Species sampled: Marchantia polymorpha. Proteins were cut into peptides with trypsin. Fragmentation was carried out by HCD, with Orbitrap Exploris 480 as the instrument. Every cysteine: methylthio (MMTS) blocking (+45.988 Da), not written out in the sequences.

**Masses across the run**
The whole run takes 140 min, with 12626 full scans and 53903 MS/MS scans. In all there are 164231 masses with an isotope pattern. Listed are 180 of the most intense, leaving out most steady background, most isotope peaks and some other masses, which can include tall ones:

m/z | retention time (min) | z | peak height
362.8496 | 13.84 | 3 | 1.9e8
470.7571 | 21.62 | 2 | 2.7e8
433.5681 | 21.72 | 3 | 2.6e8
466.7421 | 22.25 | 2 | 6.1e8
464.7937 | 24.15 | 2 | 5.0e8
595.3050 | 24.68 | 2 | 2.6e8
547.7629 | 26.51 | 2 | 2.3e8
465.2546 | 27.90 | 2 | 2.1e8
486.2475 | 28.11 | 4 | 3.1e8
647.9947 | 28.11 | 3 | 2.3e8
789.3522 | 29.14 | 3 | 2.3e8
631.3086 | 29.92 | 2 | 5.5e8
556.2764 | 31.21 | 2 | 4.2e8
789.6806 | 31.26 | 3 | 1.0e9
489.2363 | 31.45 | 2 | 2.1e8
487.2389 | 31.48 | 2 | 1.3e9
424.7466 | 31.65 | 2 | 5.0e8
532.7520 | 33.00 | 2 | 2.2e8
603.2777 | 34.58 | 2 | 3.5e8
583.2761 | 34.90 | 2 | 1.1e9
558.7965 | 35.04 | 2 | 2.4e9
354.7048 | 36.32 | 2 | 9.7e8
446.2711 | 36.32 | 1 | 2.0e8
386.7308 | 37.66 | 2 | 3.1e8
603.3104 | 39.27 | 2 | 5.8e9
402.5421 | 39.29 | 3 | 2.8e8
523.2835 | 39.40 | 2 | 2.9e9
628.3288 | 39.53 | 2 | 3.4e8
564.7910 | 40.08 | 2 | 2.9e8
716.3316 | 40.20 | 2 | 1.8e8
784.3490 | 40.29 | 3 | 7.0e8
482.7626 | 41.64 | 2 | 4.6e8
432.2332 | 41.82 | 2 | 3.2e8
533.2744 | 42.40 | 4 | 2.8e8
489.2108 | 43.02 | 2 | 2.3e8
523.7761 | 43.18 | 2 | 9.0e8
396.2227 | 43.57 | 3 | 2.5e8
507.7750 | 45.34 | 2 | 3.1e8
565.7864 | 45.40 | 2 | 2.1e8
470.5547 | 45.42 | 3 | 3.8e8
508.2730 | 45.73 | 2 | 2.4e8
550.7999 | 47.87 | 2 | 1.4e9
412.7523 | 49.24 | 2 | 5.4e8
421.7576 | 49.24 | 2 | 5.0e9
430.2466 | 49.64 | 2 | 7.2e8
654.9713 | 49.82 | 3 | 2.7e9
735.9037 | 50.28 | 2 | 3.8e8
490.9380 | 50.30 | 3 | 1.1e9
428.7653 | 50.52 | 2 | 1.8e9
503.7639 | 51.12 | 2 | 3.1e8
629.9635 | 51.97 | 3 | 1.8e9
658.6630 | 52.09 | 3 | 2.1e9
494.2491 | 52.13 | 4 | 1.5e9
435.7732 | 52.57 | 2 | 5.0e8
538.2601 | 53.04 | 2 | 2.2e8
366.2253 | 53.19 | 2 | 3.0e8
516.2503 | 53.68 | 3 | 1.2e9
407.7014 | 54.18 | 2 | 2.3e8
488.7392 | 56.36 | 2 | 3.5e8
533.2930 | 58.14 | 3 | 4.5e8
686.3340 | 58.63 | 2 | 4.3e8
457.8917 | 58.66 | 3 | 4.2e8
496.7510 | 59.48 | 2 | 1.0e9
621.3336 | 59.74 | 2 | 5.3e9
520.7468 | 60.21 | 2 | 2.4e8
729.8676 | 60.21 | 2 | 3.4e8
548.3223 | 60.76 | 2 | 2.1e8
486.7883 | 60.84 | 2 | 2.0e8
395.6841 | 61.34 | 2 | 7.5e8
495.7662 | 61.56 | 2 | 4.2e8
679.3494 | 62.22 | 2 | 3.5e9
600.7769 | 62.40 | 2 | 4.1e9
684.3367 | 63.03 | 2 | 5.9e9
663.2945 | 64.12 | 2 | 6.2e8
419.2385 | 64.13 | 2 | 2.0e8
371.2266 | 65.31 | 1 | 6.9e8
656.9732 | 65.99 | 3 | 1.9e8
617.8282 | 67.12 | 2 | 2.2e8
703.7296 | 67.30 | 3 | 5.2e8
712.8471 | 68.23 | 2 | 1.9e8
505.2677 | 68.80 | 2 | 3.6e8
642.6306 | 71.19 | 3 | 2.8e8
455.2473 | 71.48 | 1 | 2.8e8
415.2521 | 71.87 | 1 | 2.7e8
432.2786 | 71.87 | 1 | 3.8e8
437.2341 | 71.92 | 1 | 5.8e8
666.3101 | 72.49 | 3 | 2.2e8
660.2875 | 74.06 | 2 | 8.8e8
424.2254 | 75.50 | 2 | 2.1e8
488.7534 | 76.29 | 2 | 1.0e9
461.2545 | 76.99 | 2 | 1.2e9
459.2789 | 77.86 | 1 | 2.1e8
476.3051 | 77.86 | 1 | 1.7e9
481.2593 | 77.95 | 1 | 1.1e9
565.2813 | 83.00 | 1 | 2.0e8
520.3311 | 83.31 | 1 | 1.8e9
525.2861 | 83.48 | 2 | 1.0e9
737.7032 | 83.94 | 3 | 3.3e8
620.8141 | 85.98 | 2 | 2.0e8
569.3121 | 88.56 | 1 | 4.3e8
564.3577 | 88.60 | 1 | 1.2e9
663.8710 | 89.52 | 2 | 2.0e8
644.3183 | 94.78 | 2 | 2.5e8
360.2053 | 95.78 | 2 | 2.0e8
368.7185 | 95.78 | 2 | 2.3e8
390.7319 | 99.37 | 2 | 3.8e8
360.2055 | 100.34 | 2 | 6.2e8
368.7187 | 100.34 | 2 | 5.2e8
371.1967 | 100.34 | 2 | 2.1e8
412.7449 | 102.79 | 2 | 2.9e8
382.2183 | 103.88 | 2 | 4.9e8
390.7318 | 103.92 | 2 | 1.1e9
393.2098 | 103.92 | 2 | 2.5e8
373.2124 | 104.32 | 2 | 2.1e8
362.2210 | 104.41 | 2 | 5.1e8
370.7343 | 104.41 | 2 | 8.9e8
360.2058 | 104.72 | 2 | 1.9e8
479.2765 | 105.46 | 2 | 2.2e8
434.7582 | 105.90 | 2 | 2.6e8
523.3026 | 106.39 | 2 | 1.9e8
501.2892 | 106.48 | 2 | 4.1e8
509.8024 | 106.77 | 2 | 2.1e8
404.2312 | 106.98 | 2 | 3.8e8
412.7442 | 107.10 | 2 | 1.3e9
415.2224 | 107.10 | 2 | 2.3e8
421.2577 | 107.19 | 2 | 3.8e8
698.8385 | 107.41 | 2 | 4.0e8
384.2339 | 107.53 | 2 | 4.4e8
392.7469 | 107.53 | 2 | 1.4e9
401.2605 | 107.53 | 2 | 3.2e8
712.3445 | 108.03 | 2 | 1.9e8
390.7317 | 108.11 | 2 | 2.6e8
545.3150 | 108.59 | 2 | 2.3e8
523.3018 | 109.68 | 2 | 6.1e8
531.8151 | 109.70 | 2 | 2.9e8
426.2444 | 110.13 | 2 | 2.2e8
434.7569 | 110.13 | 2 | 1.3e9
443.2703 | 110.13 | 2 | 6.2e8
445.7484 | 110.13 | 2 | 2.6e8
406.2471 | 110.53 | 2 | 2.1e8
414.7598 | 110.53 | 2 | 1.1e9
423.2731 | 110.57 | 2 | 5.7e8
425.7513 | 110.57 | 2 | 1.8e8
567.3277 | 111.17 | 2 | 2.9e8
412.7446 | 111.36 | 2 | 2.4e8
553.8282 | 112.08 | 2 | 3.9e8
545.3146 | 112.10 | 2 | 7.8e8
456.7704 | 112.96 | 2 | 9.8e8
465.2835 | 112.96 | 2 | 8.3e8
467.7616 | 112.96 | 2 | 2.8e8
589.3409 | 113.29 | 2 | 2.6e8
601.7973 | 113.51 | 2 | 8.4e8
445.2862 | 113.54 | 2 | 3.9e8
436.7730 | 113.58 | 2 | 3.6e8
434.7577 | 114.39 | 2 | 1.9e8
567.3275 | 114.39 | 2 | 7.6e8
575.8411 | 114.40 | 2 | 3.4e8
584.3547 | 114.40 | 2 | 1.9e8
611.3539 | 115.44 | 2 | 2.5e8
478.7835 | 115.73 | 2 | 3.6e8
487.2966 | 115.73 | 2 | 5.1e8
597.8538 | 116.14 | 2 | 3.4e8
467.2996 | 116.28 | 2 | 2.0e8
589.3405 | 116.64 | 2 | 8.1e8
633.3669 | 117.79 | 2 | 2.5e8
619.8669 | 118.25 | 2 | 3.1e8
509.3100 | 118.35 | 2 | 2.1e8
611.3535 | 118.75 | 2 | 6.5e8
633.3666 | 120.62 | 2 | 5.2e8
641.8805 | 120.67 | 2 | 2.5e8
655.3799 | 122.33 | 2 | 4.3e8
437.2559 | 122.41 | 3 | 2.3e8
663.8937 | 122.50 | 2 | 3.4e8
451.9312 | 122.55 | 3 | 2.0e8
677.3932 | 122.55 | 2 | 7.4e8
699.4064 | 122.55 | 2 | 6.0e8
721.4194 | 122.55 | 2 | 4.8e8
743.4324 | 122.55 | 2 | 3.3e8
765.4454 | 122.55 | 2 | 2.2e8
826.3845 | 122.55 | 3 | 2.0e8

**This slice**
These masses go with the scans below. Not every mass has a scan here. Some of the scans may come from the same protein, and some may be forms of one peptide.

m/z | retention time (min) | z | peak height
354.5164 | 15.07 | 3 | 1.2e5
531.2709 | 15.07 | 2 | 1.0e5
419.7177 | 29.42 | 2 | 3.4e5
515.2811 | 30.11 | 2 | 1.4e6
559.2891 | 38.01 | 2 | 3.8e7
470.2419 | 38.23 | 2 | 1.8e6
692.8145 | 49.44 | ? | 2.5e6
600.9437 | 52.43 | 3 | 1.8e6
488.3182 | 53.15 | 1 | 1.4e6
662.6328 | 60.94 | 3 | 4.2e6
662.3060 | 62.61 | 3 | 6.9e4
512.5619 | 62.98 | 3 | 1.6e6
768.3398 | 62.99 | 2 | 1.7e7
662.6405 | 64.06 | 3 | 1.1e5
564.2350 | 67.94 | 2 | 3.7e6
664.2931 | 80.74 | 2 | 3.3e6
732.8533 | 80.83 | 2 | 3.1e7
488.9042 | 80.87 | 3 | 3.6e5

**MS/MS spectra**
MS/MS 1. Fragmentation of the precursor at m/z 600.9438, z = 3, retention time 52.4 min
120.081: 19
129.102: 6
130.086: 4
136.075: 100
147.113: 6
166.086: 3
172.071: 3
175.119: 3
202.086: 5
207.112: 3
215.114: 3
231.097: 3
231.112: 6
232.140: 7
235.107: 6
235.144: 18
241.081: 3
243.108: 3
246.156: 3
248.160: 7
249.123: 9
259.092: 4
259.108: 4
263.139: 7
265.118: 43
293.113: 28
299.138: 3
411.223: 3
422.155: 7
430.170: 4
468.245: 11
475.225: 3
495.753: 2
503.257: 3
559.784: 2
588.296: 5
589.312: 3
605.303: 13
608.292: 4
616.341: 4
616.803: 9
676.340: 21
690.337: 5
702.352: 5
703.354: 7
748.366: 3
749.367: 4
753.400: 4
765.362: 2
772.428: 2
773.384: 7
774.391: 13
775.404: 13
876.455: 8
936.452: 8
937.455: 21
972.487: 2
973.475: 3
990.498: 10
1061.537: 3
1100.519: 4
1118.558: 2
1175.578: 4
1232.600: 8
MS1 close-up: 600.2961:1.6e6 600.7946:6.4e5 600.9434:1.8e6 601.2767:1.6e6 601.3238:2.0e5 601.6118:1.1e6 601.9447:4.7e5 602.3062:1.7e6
Fragment annotation: y1 +K at 147.113 | y2 +T at 248.160 | y3 +Y at 411.223 | y4 +G at 468.245 | y5 +H at 605.303 | y6 +A at 676.340 | y7 +V at 775.404 | y8 +T at 876.455 | y9 +N at 990.498 | y9^2 at 495.753 | y10 +A at 1061.537 | y11 +G at 1118.558 | y11^2 at 559.784 | y12 +G at 1175.578 | y12^2 at 588.296 | y13 +G at 1232.600 | y13^2 at 616.803 | y14^2 +F at 690.337 | b2 +YE at 293.113 | b3 +E at 422.155 | y1-18 at 129.102 | y1-17 at 130.086 | y9-18 at 972.487 | y9-17 at 973.475 | y13-17^2 at 608.292 | a2 at 265.118 | int. GGG at 172.071 | int. EE-28 at 231.097 | int. EE-18 at 241.081 | int. GAN at 243.108 | int. EE at 259.092 | Imm-F at 120.081 | Imm-Y at 136.075
Peptide candidates:
#1 YEEFGGGANTVAHGYTK - 99%
Source protein: Uncharacterized protein (AXG93_3102s1480, A0A176W9S1)

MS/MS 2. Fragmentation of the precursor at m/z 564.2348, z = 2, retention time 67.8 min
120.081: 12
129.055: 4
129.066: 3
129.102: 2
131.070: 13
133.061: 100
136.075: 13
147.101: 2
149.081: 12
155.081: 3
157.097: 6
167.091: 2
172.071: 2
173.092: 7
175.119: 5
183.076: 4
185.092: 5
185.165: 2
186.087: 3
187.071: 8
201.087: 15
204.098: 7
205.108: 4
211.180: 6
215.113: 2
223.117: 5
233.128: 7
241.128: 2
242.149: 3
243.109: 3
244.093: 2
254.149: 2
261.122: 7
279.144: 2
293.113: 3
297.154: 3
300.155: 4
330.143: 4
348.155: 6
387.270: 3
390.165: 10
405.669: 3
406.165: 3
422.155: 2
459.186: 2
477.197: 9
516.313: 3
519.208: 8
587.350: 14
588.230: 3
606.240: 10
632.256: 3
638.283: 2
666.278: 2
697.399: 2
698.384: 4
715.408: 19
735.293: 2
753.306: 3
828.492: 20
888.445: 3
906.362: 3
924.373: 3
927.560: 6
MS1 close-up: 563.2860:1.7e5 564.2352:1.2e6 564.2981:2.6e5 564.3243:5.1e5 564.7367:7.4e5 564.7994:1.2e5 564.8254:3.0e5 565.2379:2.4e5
Fragment annotation: y1 +N at 133.061 | y2 +A at 204.098 | y3 +G at 261.122 | b2 +SP at 185.092 | b3 +Y at 348.155 | b4 +E at 477.197 | b5 +E at 606.240 | b6 +F at 753.306 | b9 +GGG at 924.373 | y2-18 at 186.087 | y2-17 at 187.071 | y3-18 at 243.109 | y3-17 at 244.093 | b3-18 at 330.143 | b4-18 at 459.186 | b5-18 at 588.230 | b6-18 at 735.293 | b9-18 at 906.362 | a2 at 157.097 | int. GA at 129.066 | int. GGG at 172.071 | int. YE at 293.113 | int. PYE at 390.165 | int. YEE at 422.155 | int. PYEE at 519.208 | int. PYEEF at 666.278 | Imm-F at 120.081 | Imm-Y at 136.075
Peptide candidates:
#1 SPYEEFGGGAN - 99%
Source protein: Uncharacterized protein (AXG93_3102s1480, A0A176W9S1)

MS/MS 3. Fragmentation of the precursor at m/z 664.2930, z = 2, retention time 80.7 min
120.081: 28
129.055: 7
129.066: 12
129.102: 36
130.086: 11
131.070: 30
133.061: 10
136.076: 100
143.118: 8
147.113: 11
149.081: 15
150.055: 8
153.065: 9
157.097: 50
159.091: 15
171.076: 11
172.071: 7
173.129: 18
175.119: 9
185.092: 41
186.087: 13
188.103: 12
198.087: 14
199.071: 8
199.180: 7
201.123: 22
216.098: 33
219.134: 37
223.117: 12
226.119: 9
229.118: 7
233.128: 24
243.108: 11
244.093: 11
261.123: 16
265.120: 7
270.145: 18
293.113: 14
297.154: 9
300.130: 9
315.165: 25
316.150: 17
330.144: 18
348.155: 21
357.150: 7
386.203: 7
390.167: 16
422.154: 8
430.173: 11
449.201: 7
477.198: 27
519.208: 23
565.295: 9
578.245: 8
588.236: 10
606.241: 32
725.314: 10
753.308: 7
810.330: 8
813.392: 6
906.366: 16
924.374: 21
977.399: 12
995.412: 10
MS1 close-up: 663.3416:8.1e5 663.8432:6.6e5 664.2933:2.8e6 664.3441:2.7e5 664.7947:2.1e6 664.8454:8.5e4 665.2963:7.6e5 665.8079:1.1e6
Relative to scan 2, this peptide measures about 200.12 Da heavier. Shared peaks include that scan's b2, b3, b4, b5, b6 and b9.
Fragment annotation: y2 +TV at 219.134 | b2 +SP at 185.092 | b3 +Y at 348.155 | b4 +E at 477.198 | b5 +E at 606.241 | b6 +F at 753.308 | b7 +G at 810.330 | b9 +GG at 924.374 | b10 +A at 995.412 | y2-18 at 201.123 | y3-18 at 315.165 | y3-17 at 316.150 | y4-18 at 386.203 | b3-18 at 330.144 | b5-18 at 588.236 | b9-18 at 906.366 | b10-18 at 977.399 | a2 at 157.097 | a4 at 449.201 | a5 at 578.245 | a6 at 725.314 | int. GA at 129.066 | int. GGG at 172.071 | int. AN at 186.087 | int. NT-28 at 188.103 | int. NT-18 at 198.087 | int. NT at 216.098 | int. PY-28 at 233.128 | int. GAN at 243.108 | int. PY at 261.123 | int. YE-28 at 265.120 | int. YE at 293.113 | int. GGAN at 300.130 | int. PYE at 390.167 | int. YEE at 422.154 | int. PYEE at 519.208 | Imm-F at 120.081 | Imm-Y at 136.076
Peptide candidates:
#1 SPYEEFGGGANTV - 99%
Source protein: Uncharacterized protein (AXG93_3102s1480, A0A176W9S1)

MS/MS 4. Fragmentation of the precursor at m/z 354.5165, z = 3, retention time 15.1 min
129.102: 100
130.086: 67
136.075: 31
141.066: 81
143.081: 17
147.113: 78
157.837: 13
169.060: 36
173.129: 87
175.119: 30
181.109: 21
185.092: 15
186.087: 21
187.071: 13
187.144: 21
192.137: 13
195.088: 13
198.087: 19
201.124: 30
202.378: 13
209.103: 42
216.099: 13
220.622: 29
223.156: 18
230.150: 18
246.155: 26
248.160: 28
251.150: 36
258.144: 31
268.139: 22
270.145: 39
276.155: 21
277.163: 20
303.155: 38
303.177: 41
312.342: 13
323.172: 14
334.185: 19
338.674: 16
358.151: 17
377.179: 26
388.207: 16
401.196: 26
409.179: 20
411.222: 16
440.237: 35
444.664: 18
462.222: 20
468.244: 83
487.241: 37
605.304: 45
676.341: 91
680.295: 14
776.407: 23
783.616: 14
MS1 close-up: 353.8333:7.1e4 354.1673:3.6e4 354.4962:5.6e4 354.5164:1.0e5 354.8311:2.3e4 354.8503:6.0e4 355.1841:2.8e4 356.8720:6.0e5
Compared with scan 1, the neutral mass is about 739.28 Da lighter. The peaks in common include that scan's y1, y2, y3, y4, y5 and y6.
Fragment annotation: y1 +K at 147.113 | y2 +T at 248.160 | y3 +Y at 411.222 | y4 +G at 468.244 | y5 +H at 605.304 | y5^2 at 303.155 | y6 +A at 676.341 | y6^2 at 338.674 | y7^2 +V at 388.207 | b2 +AN at 186.087 | y1-18 at 129.102 | y1-17 at 130.086 | y2-18 at 230.150 | y9-17^2 at 487.241 | b2-17 at 169.060 | int. HGY at 358.151 | Imm-Y at 136.075
Peptide candidates:
#1 ANTVAHGYTK - 99%
Source protein: Uncharacterized protein (AXG93_3102s1480, A0A176W9S1)

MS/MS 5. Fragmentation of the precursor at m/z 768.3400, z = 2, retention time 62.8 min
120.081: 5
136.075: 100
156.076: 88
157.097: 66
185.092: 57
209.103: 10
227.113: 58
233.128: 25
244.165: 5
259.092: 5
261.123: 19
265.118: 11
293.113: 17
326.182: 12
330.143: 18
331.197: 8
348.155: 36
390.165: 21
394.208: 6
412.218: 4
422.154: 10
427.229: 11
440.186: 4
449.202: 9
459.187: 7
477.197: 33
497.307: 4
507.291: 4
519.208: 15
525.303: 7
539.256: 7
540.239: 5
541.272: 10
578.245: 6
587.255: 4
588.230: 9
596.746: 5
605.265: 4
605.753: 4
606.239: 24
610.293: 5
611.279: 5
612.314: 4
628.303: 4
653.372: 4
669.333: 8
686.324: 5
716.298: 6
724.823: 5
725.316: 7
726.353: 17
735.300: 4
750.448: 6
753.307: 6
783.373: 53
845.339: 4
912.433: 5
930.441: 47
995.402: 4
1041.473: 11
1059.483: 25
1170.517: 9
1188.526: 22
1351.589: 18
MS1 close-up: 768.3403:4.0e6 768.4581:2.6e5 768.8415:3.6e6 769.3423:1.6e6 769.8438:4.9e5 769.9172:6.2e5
Compared with scan 3, the neutral mass is about 208.09 Da heavier. The peaks in common include scan 3's b2, b3, b4, b5, b6 and b10. Moved by the same mass: that scan's y2 to 427.229 (y4 here).
Fragment annotation: y1 +H at 156.076 | y2 +A at 227.113 | y3 +V at 326.182 | y4 +T at 427.229 | y5 +N at 541.272 | y6 +A at 612.314 | y7 +G at 669.333 | y8 +G at 726.353 | y9 +G at 783.373 | y10 +F at 930.441 | y11 +E at 1059.483 | y12 +E at 1188.526 | y13 +Y at 1351.589 | y14^2 +P at 724.823 | b2 +SP at 185.092 | b3 +Y at 348.155 | b4 +E at 477.197 | b5 +E at 606.239 | b6 +F at 753.307 | b10 at 995.402 | y2-18 at 209.103 | y10-18 at 912.433 | y11-18 at 1041.473 | y12-18 at 1170.517 | b3-18 at 330.143 | b4-18 at 459.187 | b5-18 at 588.230 | b6-18 at 735.300 | a2 at 157.097 | a4 at 449.202 | a5 at 578.245 | a6 at 725.316 | int. PY-28 at 233.128 | int. EE at 259.092 | int. PY at 261.123 | int. YE-28 at 265.118 | int. YE at 293.113 | int. PYE at 390.165 | int. YEE at 422.154 | int. PYEE at 519.208 | Imm-F at 120.081 | Imm-Y at 136.075
Peptide candidates:
#1 SPYEEFGGGANTVAH - 99%
Source protein: Uncharacterized protein (AXG93_3102s1480, A0A176W9S1)

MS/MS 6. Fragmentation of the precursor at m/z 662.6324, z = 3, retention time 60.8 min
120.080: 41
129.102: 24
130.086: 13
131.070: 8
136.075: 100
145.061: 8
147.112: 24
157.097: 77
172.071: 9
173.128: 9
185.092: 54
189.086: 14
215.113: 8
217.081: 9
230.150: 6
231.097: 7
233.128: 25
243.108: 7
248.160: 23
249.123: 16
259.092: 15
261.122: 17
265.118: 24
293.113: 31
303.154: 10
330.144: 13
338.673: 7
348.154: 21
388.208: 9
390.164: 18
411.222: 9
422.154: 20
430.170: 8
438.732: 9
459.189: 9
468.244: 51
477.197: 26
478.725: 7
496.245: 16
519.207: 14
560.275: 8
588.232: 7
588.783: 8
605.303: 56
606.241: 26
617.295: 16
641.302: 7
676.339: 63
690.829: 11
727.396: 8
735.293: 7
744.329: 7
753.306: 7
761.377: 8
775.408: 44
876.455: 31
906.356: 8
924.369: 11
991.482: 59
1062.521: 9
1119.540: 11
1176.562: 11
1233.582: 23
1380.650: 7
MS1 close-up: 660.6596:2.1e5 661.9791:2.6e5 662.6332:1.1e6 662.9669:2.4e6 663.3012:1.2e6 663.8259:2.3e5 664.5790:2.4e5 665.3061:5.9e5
Against scan 1, the neutral mass is about 185.07 Da heavier. Shared peaks include that scan's y1, y2, y3, y4, y5, y6, y7 and y8.
Fragment annotation: y1 +K at 147.112 | y2 +T at 248.160 | y3 +Y at 411.222 | y4 +G at 468.244 | y5 +H at 605.303 | y5^2 at 303.154 | y6 +A at 676.339 | y6^2 at 338.673 | y7 +V at 775.408 | y7^2 at 388.208 | y8 +T at 876.455 | y8^2 at 438.732 | y9 +N(deam) at 991.482 | y9^2 at 496.245 | y10 +A at 1062.521 | y11 +G at 1119.540 | y11^2 at 560.275 | y12 +G at 1176.562 | y12^2 at 588.783 | y13 +G at 1233.582 | y13^2 at 617.295 | y14 +F at 1380.650 | y14^2 at 690.829 | b2 +SP at 185.092 | b3 +Y at 348.154 | b4 +E at 477.197 | b5 +E at 606.241 | b6 +F at 753.306 | b9 +GGG at 924.369 | y1-18 at 129.102 | y1-17 at 130.086 | y2-18 at 230.150 | b3-18 at 330.144 | b4-18 at 459.189 | b5-18 at 588.232 | b6-18 at 735.293 | b9-18 at 906.356 | a2 at 157.097 | int. GGG at 172.071 | int. N(deam)T-28 at 189.086 | int. N(deam)T at 217.081 | int. EE-28 at 231.097 | int. PY-28 at 233.128 | int. GGGA at 243.108 | int. EE at 259.092 | int. PY at 261.122 | int. YT at 265.118 | int. YE at 293.113 | int. PYE at 390.164 | int. YEE at 422.154 | int. PYEE at 519.207 | Imm-F at 120.080 | Imm-Y at 136.075
Peptide candidates:
#1 SPYEEFGGGAN(deam)TVAHGYTK - 99%
Source protein: Uncharacterized protein (AXG93_3102s1480, A0A176W9S1)

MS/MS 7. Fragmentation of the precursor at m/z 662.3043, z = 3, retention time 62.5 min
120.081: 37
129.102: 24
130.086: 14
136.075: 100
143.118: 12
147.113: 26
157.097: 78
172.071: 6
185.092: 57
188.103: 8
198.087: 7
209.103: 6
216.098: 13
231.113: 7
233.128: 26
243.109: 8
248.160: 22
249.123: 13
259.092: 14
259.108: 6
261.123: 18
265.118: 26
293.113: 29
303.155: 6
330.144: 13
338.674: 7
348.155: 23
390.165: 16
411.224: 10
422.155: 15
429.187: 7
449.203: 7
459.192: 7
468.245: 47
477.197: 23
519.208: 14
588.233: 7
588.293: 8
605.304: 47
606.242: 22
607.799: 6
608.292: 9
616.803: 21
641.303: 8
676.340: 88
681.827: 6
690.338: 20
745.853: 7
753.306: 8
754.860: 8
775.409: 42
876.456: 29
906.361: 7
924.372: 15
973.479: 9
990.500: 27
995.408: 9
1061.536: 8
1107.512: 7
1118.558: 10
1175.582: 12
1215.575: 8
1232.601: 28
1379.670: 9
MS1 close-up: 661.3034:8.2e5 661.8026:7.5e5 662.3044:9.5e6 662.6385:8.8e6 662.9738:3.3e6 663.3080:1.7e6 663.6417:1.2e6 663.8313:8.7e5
Against scan 6, this peptide measures about 0.98 Da lighter. Shared peaks include that scan's y3, y4, y5, y5^2, y6, y6^2, y7 and y8. Moved by the same mass, divided by the ion's charge: scan 6's y9 to 990.500, y10 to 1061.536, y11 to 1118.558, y12 to 1175.582, y12^2 to 588.293.
Fragment annotation: y1 +K at 147.113 | y2 +T at 248.160 | y3 +Y at 411.224 | y4 +G at 468.245 | y5 +H at 605.304 | y5^2 at 303.155 | y6 +A at 676.340 | y6^2 at 338.674 | y7 +V at 775.409 | y8 +T at 876.456 | y9 +N at 990.500 | y10 +A at 1061.536 | y11 +G at 1118.558 | y12 +G at 1175.582 | y12^2 at 588.293 | y13 +G at 1232.601 | y13^2 at 616.803 | y14 +F at 1379.670 | y14^2 at 690.338 | y15^2 +E at 754.860 | b2 +SP at 185.092 | b3 +Y at 348.155 | b4 +E at 477.197 | b5 +E at 606.242 | b6 +F at 753.306 | b9 +GGG at 924.372 | b10 +A at 995.408 | y1-18 at 129.102 | y1-17 at 130.086 | y9-17 at 973.479 | y13-17 at 1215.575 | y13-18^2 at 607.799 | y13-17^2 at 608.292 | y14-17^2 at 681.827 | y15-18^2 at 745.853 | b3-18 at 330.144 | b4-18 at 459.192 | b5-18 at 588.233 | b9-18 at 906.361 | a2 at 157.097 | a4 at 449.203 | int. GGG at 172.071 | int. NT-28 at 188.103 | int. NT-18 at 198.087 | int. AH at 209.103 | int. NT at 216.098 | int. PY-28 at 233.128 | int. GAN at 243.109 | int. EE at 259.092 | int. PY at 261.123 | int. YT at 265.118 | int. YE at 293.113 | int. PYE at 390.165 | int. YEE at 422.155 | int. AHGY at 429.187 | int. PYEE at 519.208 | Imm-F at 120.081 | Imm-Y at 136.075
Peptide candidates:
#1 SPYEEFGGGANTVAHGYTK - 98%
Source protein: Uncharacterized protein (AXG93_3102s1480, A0A176W9S1)

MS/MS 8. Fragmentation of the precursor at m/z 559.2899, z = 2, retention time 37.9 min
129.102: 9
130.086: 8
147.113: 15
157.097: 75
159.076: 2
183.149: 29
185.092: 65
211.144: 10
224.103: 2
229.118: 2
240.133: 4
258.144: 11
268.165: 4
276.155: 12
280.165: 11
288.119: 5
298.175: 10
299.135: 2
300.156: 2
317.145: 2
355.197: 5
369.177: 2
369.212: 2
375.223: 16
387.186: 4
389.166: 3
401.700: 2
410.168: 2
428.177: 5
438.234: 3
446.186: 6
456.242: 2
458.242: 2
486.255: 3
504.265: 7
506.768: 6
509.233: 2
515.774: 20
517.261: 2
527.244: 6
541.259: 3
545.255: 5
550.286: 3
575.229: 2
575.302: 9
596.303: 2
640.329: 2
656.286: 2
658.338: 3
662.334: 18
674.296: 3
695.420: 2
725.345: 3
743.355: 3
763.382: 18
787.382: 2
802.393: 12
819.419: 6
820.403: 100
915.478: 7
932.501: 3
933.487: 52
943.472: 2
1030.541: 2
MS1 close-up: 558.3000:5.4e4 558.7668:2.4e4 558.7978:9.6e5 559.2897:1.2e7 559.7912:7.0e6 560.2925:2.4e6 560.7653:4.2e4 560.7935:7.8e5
Fragment annotation: y1 +K at 147.113 | y2 +E at 276.155 | y3 +V at 375.223 | y4 +Q(deam) at 504.265 | y5 +A at 575.302 | y6 +S at 662.334 | y7 +T at 763.382 | y8 +G at 820.403 | y9 +L at 933.487 | y10 +P at 1030.541 | y10^2 at 515.774 | b2 +SP at 185.092 | b3 +L at 298.175 | b4 +G at 355.197 | b5 +T at 456.242 | b8 +SAQ(deam) at 743.355 | y1-18 at 129.102 | y1-17 at 130.086 | y2-18 at 258.144 | y4-18 at 486.255 | y8-18 at 802.393 | y8-18^2 at 401.700 | y9-18 at 915.478 | y9-18^2 at 458.242 | y10-18^2 at 506.768 | b3-18 at 280.165 | b5-18 at 438.234 | b7-18 at 596.303 | b8-18 at 725.345 | a2 at 157.097 | precursor-18^2 at 550.286 | int. GT at 159.076 | int. PL-28 at 183.149 | int. PL at 211.144 | int. Q(deam)V at 229.118 | int. PLG at 268.165 | int. SAQ(deam) at 288.119 | int. AQ(deam)V at 300.156 | int. GTSA at 317.145 | int. PLGT at 369.212 | int. SAQ(deam)V at 387.186 | int. TSAQ(deam) at 389.166
Peptide candidates:
#1 SPLGTSAQ(deam)VEK - 99%
Source protein: Uncharacterized protein (AXG93_3102s1480, A0A176W9S1)

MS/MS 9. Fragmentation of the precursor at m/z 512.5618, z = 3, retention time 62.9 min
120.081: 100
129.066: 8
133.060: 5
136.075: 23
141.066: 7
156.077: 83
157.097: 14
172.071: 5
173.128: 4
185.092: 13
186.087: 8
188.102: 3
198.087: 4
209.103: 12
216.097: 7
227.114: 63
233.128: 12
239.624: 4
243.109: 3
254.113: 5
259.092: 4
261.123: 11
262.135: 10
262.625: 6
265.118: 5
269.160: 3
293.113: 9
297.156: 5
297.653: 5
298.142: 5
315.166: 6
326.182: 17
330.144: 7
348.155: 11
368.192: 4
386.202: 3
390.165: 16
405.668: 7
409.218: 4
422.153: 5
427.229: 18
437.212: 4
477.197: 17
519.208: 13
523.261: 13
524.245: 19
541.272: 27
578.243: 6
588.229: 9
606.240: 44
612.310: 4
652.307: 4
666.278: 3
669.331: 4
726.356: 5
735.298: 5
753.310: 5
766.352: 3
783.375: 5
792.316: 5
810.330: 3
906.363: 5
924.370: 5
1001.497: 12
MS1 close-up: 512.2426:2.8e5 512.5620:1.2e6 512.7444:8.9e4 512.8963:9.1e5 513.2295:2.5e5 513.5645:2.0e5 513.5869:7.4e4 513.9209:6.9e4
The same neutral mass as scan 5, at another charge and at about the same time. The peaks in common include that scan's y2, y3, y4, y5, y6, y7, y8 and y9.
Fragment annotation: y1 +H at 156.077 | y2 +A at 227.114 | y3 +V at 326.182 | y4 +T at 427.229 | y5 +N at 541.272 | y6 +A at 612.310 | y7 +G at 669.331 | y8 +G at 726.356 | y9 +G at 783.375 | b2 +SP at 185.092 | b3 +Y at 348.155 | b4 +E at 477.197 | b5 +E at 606.240 | b6 +F at 753.310 | b7 +G at 810.330 | b9 +GG at 924.370 | y2-18 at 209.103 | y4-18 at 409.218 | y5-18 at 523.261 | y5-17 at 524.245 | y5-18^2 at 262.135 | y5-17^2 at 262.625 | y6-18^2 at 297.653 | y6-17^2 at 298.142 | y7-17 at 652.307 | y9-17 at 766.352 | b3-18 at 330.144 | b5-18 at 588.229 | b6-18 at 735.298 | b7-18 at 792.316 | b9-18 at 906.363 | a2 at 157.097 | a5 at 578.243 | int. GA at 129.066 | int. GGG at 172.071 | int. AN at 186.087 | int. NT-28 at 188.102 | int. NT-18 at 198.087 | int. NT at 216.097 | int. PY-28 at 233.128 | int. GAN at 243.109 | int. EE at 259.092 | int. PY at 261.123 | int. YE-28 at 265.118 | int. YE at 293.113 | int. NTV-18 at 297.156 | int. NTV at 315.166 | int. ANTV at 386.202 | int. PYE at 390.165 | int. YEE at 422.153 | int. PYEE at 519.208 | int. PYEEF at 666.278 | Imm-F at 120.081 | Imm-Y at 136.075
Peptide candidates:
#1 SPYEEFGGGANTVAH - 99%
Source protein: Uncharacterized protein (AXG93_3102s1480, A0A176W9S1)

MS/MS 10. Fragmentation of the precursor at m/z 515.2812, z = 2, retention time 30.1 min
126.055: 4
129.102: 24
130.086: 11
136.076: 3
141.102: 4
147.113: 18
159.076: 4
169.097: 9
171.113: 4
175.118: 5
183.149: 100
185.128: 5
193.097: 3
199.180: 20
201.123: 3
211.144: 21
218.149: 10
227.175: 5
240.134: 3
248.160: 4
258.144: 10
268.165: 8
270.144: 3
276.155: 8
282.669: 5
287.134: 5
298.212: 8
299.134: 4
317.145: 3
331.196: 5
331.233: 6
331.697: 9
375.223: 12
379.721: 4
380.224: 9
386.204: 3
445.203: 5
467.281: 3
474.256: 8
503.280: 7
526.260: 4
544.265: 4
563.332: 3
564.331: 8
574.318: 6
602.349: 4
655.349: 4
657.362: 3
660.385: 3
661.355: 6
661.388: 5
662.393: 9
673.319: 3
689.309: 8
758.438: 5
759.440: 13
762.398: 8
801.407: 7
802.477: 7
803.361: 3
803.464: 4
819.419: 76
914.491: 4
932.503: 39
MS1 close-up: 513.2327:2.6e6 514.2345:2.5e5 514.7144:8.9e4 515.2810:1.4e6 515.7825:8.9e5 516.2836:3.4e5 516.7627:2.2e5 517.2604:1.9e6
Compared with scan 8, this peptide measures about 88.02 Da lighter. The peaks in common include scan 8's y1, y2 and y3. Moved by the same mass: that scan's y6 to 574.318 (y5 here).
Fragment annotation: y1 +K at 147.113 | y2 +E at 276.155 | y3 +V at 375.223 | y4 +Q at 503.280 | y5 +A at 574.318 | y6 +S at 661.355 | y7 +T at 762.398 | y8 +G at 819.419 | y9 +L at 932.503 | b2 +PL at 211.144 | b3 +G at 268.165 | y1-18 at 129.102 | y1-17 at 130.086 | y2-18 at 258.144 | y8-18 at 801.407 | y9-18 at 914.491 | a2 at 183.149 | int. GT at 159.076 | int. LG at 171.113 | int. SAQ at 287.134 | int. GTSA at 317.145 | int. SAQV at 386.204
Peptide candidates:
#1 PLGTSAQVEK - 99%
Source protein: Uncharacterized protein (AXG93_3102s1480, A0A176W9S1)

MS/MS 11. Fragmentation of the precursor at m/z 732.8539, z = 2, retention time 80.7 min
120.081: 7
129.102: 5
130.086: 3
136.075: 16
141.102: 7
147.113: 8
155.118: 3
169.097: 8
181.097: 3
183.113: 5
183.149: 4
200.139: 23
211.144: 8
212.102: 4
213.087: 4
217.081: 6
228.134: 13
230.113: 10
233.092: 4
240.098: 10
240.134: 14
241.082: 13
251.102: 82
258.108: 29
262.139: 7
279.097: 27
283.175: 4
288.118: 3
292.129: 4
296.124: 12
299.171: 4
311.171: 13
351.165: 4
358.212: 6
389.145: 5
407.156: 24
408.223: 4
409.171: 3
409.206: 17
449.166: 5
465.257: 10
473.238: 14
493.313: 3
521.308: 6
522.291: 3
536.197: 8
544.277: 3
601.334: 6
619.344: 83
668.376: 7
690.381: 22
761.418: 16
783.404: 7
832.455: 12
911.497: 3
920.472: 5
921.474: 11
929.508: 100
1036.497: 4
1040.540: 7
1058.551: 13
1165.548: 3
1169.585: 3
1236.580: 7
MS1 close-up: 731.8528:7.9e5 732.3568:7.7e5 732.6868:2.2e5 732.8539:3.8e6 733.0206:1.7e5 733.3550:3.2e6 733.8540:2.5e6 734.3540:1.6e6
Fragment annotation: y1 +K at 147.113 | y2 +D at 262.139 | y3 +F at 409.206 | y4 +L at 522.291 | y5 +P at 619.344 | y6 +A at 690.381 | y7 +A at 761.418 | y8 +A at 832.455 | y9 +P at 929.508 | y9^2 at 465.257 | y10 +E at 1058.551 | b2 +DY at 279.097 | b3 +Q at 407.156 | b4 +E at 536.197 | y1-18 at 129.102 | y1-17 at 130.086 | y5-18 at 601.334 | y9-18 at 911.497 | y10-18 at 1040.540 | y11-17 at 1169.585 | b3-18 at 389.145 | a2 at 251.102 | int. PA-28 at 141.102 | int. PA at 169.097 | int. PL-28 at 183.149 | int. PL at 211.144 | int. QE-28 at 230.113 | int. QE-18 at 240.098 | int. PAA at 240.134 | int. QE at 258.108 | int. YQ at 292.129 | int. PAAA at 311.171 | int. PLF at 358.212 | int. PAAAP at 408.223 | int. PLFD at 473.238 | int. PAAAPL at 521.308 | Imm-F at 120.081 | Imm-Y at 136.075
Peptide candidates:
#1 DYQEPAAAPLFDK - 99%
Source protein: Uncharacterized protein (AXG93_3102s1480, A0A176W9S1)

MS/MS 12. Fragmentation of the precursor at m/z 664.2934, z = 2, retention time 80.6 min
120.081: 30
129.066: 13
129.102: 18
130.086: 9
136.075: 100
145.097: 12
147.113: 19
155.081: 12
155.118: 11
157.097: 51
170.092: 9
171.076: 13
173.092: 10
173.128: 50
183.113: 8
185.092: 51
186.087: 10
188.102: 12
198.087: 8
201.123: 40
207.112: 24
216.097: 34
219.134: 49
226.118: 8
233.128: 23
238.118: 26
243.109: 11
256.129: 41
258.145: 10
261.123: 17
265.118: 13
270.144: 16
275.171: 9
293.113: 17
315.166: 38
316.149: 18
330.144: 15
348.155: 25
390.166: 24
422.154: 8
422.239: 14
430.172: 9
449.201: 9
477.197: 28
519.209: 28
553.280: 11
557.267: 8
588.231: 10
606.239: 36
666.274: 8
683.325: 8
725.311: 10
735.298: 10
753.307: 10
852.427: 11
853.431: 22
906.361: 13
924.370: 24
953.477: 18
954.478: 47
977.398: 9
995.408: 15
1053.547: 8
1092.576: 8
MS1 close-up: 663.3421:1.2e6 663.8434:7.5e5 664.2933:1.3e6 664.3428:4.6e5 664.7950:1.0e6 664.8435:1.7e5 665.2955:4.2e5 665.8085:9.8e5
The same precursor as scan 3 and at about the same time. The peaks in common include scan 3's b2, b3, b4, b5, b6, b9, b10 and y2.
Fragment annotation: y2 +TV at 219.134 | b2 +SP at 185.092 | b3 +Y at 348.155 | b4 +E at 477.197 | b5 +E at 606.239 | b6 +F at 753.307 | b9 +GGG at 924.370 | b10 +A at 995.408 | y2-18 at 201.123 | y3-18 at 315.166 | y3-17 at 316.149 | y7-18 at 557.267 | b3-18 at 330.144 | b5-18 at 588.231 | b6-18 at 735.298 | b9-18 at 906.361 | b10-18 at 977.398 | a2 at 157.097 | a4 at 449.201 | a6 at 725.311 | int. GA at 129.066 | int. AN at 186.087 | int. NT-28 at 188.102 | int. NT-18 at 198.087 | int. NT at 216.097 | int. PY-28 at 233.128 | int. GAN at 243.109 | int. PY at 261.123 | int. YE-28 at 265.118 | int. YE at 293.113 | int. PYE at 390.166 | int. YEE at 422.154 | int. PYEE at 519.209 | int. PYEEF at 666.274 | Imm-F at 120.081 | Imm-Y at 136.075
Peptide candidates:
#1 SPYEEFGGGANTV - 99%
Source protein: Uncharacterized protein (AXG93_3102s1480, A0A176W9S1)

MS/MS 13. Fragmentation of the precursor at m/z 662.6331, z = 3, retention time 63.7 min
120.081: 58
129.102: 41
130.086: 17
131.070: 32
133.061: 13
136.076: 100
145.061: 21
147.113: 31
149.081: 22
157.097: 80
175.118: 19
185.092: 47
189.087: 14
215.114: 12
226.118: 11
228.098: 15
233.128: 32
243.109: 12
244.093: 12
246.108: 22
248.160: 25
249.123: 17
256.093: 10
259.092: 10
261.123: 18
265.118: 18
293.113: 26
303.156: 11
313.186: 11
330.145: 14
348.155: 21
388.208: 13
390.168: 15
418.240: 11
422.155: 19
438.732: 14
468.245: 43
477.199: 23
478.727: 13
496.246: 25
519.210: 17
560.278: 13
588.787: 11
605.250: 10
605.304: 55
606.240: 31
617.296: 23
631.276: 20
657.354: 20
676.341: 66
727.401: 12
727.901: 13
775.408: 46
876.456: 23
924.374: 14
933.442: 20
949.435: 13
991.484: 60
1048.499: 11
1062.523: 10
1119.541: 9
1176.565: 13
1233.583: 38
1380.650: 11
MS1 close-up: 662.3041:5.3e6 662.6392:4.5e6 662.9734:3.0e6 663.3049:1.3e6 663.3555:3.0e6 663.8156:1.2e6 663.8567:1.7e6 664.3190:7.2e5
The same precursor as scan 6, but 3 min later. Shared peaks include scan 6's y10, y11, y11^2, y12, y12^2, y13, y13^2 and y14.
Fragment annotation: y1 +K at 147.113 | y2 +T at 248.160 | y4 +GY at 468.245 | y5 +H at 605.304 | y5^2 at 303.156 | y6 +A at 676.341 | y7 +V at 775.408 | y7^2 at 388.208 | y8 +T at 876.456 | y8^2 at 438.732 | y9 +N(deam) at 991.484 | y9^2 at 496.246 | y10 +A at 1062.523 | y11 +G at 1119.541 | y11^2 at 560.278 | y12 +G at 1176.565 | y12^2 at 588.787 | y13 +G at 1233.583 | y13^2 at 617.296 | y14 +F at 1380.650 | b2 +SP at 185.092 | b3 +Y at 348.155 | b4 +E at 477.199 | b5 +E at 606.240 | b9 at 924.374 | y1-18 at 129.102 | y1-17 at 130.086 | b3-18 at 330.145 | a2 at 157.097 | int. PY-28 at 233.128 | int. GGGA at 243.109 | int. GAN(deam) at 244.093 | int. EE at 259.092 | int. PY at 261.123 | int. YT at 265.118 | int. YE at 293.113 | int. PYE at 390.168 | int. YEE at 422.155 | int. PYEE at 519.210 | Imm-F at 120.081 | Imm-Y at 136.076
Peptide candidates:
#1 SPYEEFGGGAN(deam)TVAHGYTK - 99%
Source protein: Uncharacterized protein (AXG93_3102s1480, A0A176W9S1)

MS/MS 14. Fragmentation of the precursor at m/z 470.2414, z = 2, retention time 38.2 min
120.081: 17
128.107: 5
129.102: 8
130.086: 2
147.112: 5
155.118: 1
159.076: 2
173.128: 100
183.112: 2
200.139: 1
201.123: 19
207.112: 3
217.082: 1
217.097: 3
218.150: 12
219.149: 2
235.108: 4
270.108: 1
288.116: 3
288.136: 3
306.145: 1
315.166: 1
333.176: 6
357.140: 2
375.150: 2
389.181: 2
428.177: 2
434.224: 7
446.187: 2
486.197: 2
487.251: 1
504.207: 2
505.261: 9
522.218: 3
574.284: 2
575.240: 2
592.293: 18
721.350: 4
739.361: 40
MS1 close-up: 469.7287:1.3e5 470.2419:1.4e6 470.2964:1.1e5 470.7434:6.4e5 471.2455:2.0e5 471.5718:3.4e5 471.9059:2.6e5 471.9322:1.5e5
Fragment annotation: y1 +K at 147.112 | y2 +A at 218.150 | y3 +D at 333.176 | y4 +T at 434.224 | y5 +A at 505.261 | y6 +S at 592.293 | y7 +F at 739.361 | b2 +TV at 201.123 | y1-18 at 129.102 | y1-17 at 130.086 | y2-18 at 200.139 | y3-18 at 315.166 | y5-18 at 487.251 | y6-18 at 574.284 | y6-17^2 at 288.136 | y7-18 at 721.350 | b2-18 at 183.112 | a2 at 173.128 | int. SA at 159.076 | int. FS-28 at 207.112 | int. TD at 217.082 | int. FS-18 at 217.097 | int. FS at 235.108 | int. ATD-18 at 270.108 | int. ATD at 288.116 | int. FSA at 306.145 | int. SATD at 375.150 | Imm-F at 120.081
Peptide candidates:
#1 TVFSATDAK - 99%
Source protein: Uncharacterized protein (AXG93_3102s1480, A0A176W9S1)

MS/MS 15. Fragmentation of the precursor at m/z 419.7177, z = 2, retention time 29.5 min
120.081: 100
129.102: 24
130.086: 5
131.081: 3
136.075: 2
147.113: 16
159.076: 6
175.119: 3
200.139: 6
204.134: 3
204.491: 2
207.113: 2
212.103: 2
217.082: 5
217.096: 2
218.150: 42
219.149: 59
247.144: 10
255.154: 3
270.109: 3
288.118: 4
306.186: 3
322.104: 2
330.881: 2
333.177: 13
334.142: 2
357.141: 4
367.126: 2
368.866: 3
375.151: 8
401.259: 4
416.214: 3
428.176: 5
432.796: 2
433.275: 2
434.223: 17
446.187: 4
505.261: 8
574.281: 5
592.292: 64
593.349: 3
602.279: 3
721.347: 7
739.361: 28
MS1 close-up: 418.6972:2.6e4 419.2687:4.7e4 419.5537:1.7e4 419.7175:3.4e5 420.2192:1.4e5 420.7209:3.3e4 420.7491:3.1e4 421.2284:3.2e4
Against scan 14, the neutral mass is about 101.05 Da lighter. Recurring here: that scan's y1, y2, y3, y4, y5, y6 and y7.
Fragment annotation: y1 +K at 147.113 | y2 +A at 218.150 | y3 +D at 333.177 | y4 +T at 434.223 | y5 +A at 505.261 | y6 +S at 592.292 | y7 +F at 739.361 | b2 +VF at 247.144 | y1-18 at 129.102 | y1-17 at 130.086 | y2-18 at 200.139 | y4-18 at 416.214 | y6-18 at 574.281 | y7-18 at 721.347 | a2 at 219.149 | int. SA-28 at 131.081 | int. SA at 159.076 | int. TD at 217.082 | int. ATD-18 at 270.109 | int. ATD at 288.118 | int. SATD at 375.151 | Imm-F at 120.081
Peptide candidates:
#1 VFSATDAK - 99%
Source protein: Uncharacterized protein (AXG93_3102s1480, A0A176W9S1)

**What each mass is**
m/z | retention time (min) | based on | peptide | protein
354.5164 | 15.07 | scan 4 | ANTVAHGYTK | Uncharacterized protein (A0A176W9S1)
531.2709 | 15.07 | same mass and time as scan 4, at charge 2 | ANTVAHGYTK | Uncharacterized protein (A0A176W9S1)
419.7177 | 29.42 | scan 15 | VFSATDAK | Uncharacterized protein (A0A176W9S1)
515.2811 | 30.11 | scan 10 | PLGTSAQVEK | Uncharacterized protein (A0A176W9S1)
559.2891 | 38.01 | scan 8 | SPLGTSAQ(deam)VEK | Uncharacterized protein (A0A176W9S1)
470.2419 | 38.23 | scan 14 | TVFSATDAK | Uncharacterized protein (A0A176W9S1)
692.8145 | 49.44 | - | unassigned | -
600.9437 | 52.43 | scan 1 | YEEFGGGANTVAHGYTK | Uncharacterized protein (A0A176W9S1)
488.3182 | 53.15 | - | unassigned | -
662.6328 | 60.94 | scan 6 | SPYEEFGGGAN(deam)TVAHGYTK | Uncharacterized protein (A0A176W9S1)
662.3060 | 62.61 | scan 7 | SPYEEFGGGANTVAHGYTK | Uncharacterized protein (A0A176W9S1)
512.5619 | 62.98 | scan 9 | SPYEEFGGGANTVAH | Uncharacterized protein (A0A176W9S1)
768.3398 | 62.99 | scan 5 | SPYEEFGGGANTVAH | Uncharacterized protein (A0A176W9S1)
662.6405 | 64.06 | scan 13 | SPYEEFGGGAN(deam)TVAHGYTK | Uncharacterized protein (A0A176W9S1)
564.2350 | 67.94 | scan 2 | SPYEEFGGGAN | Uncharacterized protein (A0A176W9S1)
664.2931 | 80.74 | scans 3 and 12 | SPYEEFGGGANTV | Uncharacterized protein (A0A176W9S1)
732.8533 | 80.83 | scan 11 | DYQEPAAAPLFDK | Uncharacterized protein (A0A176W9S1)
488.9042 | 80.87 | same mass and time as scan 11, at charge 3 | DYQEPAAAPLFDK | Uncharacterized protein (A0A176W9S1)

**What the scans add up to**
- Scans 1, 2, 3, 4, 5, 6, 7, 8, 9, 10, 11, 12, 13, 14 and 15: 11 peptides of Uncharacterized protein (AXG93_3102s1480, A0A176W9S1). These scans cover residues 19-42, 155-173 and 190-198 of its 285 residues.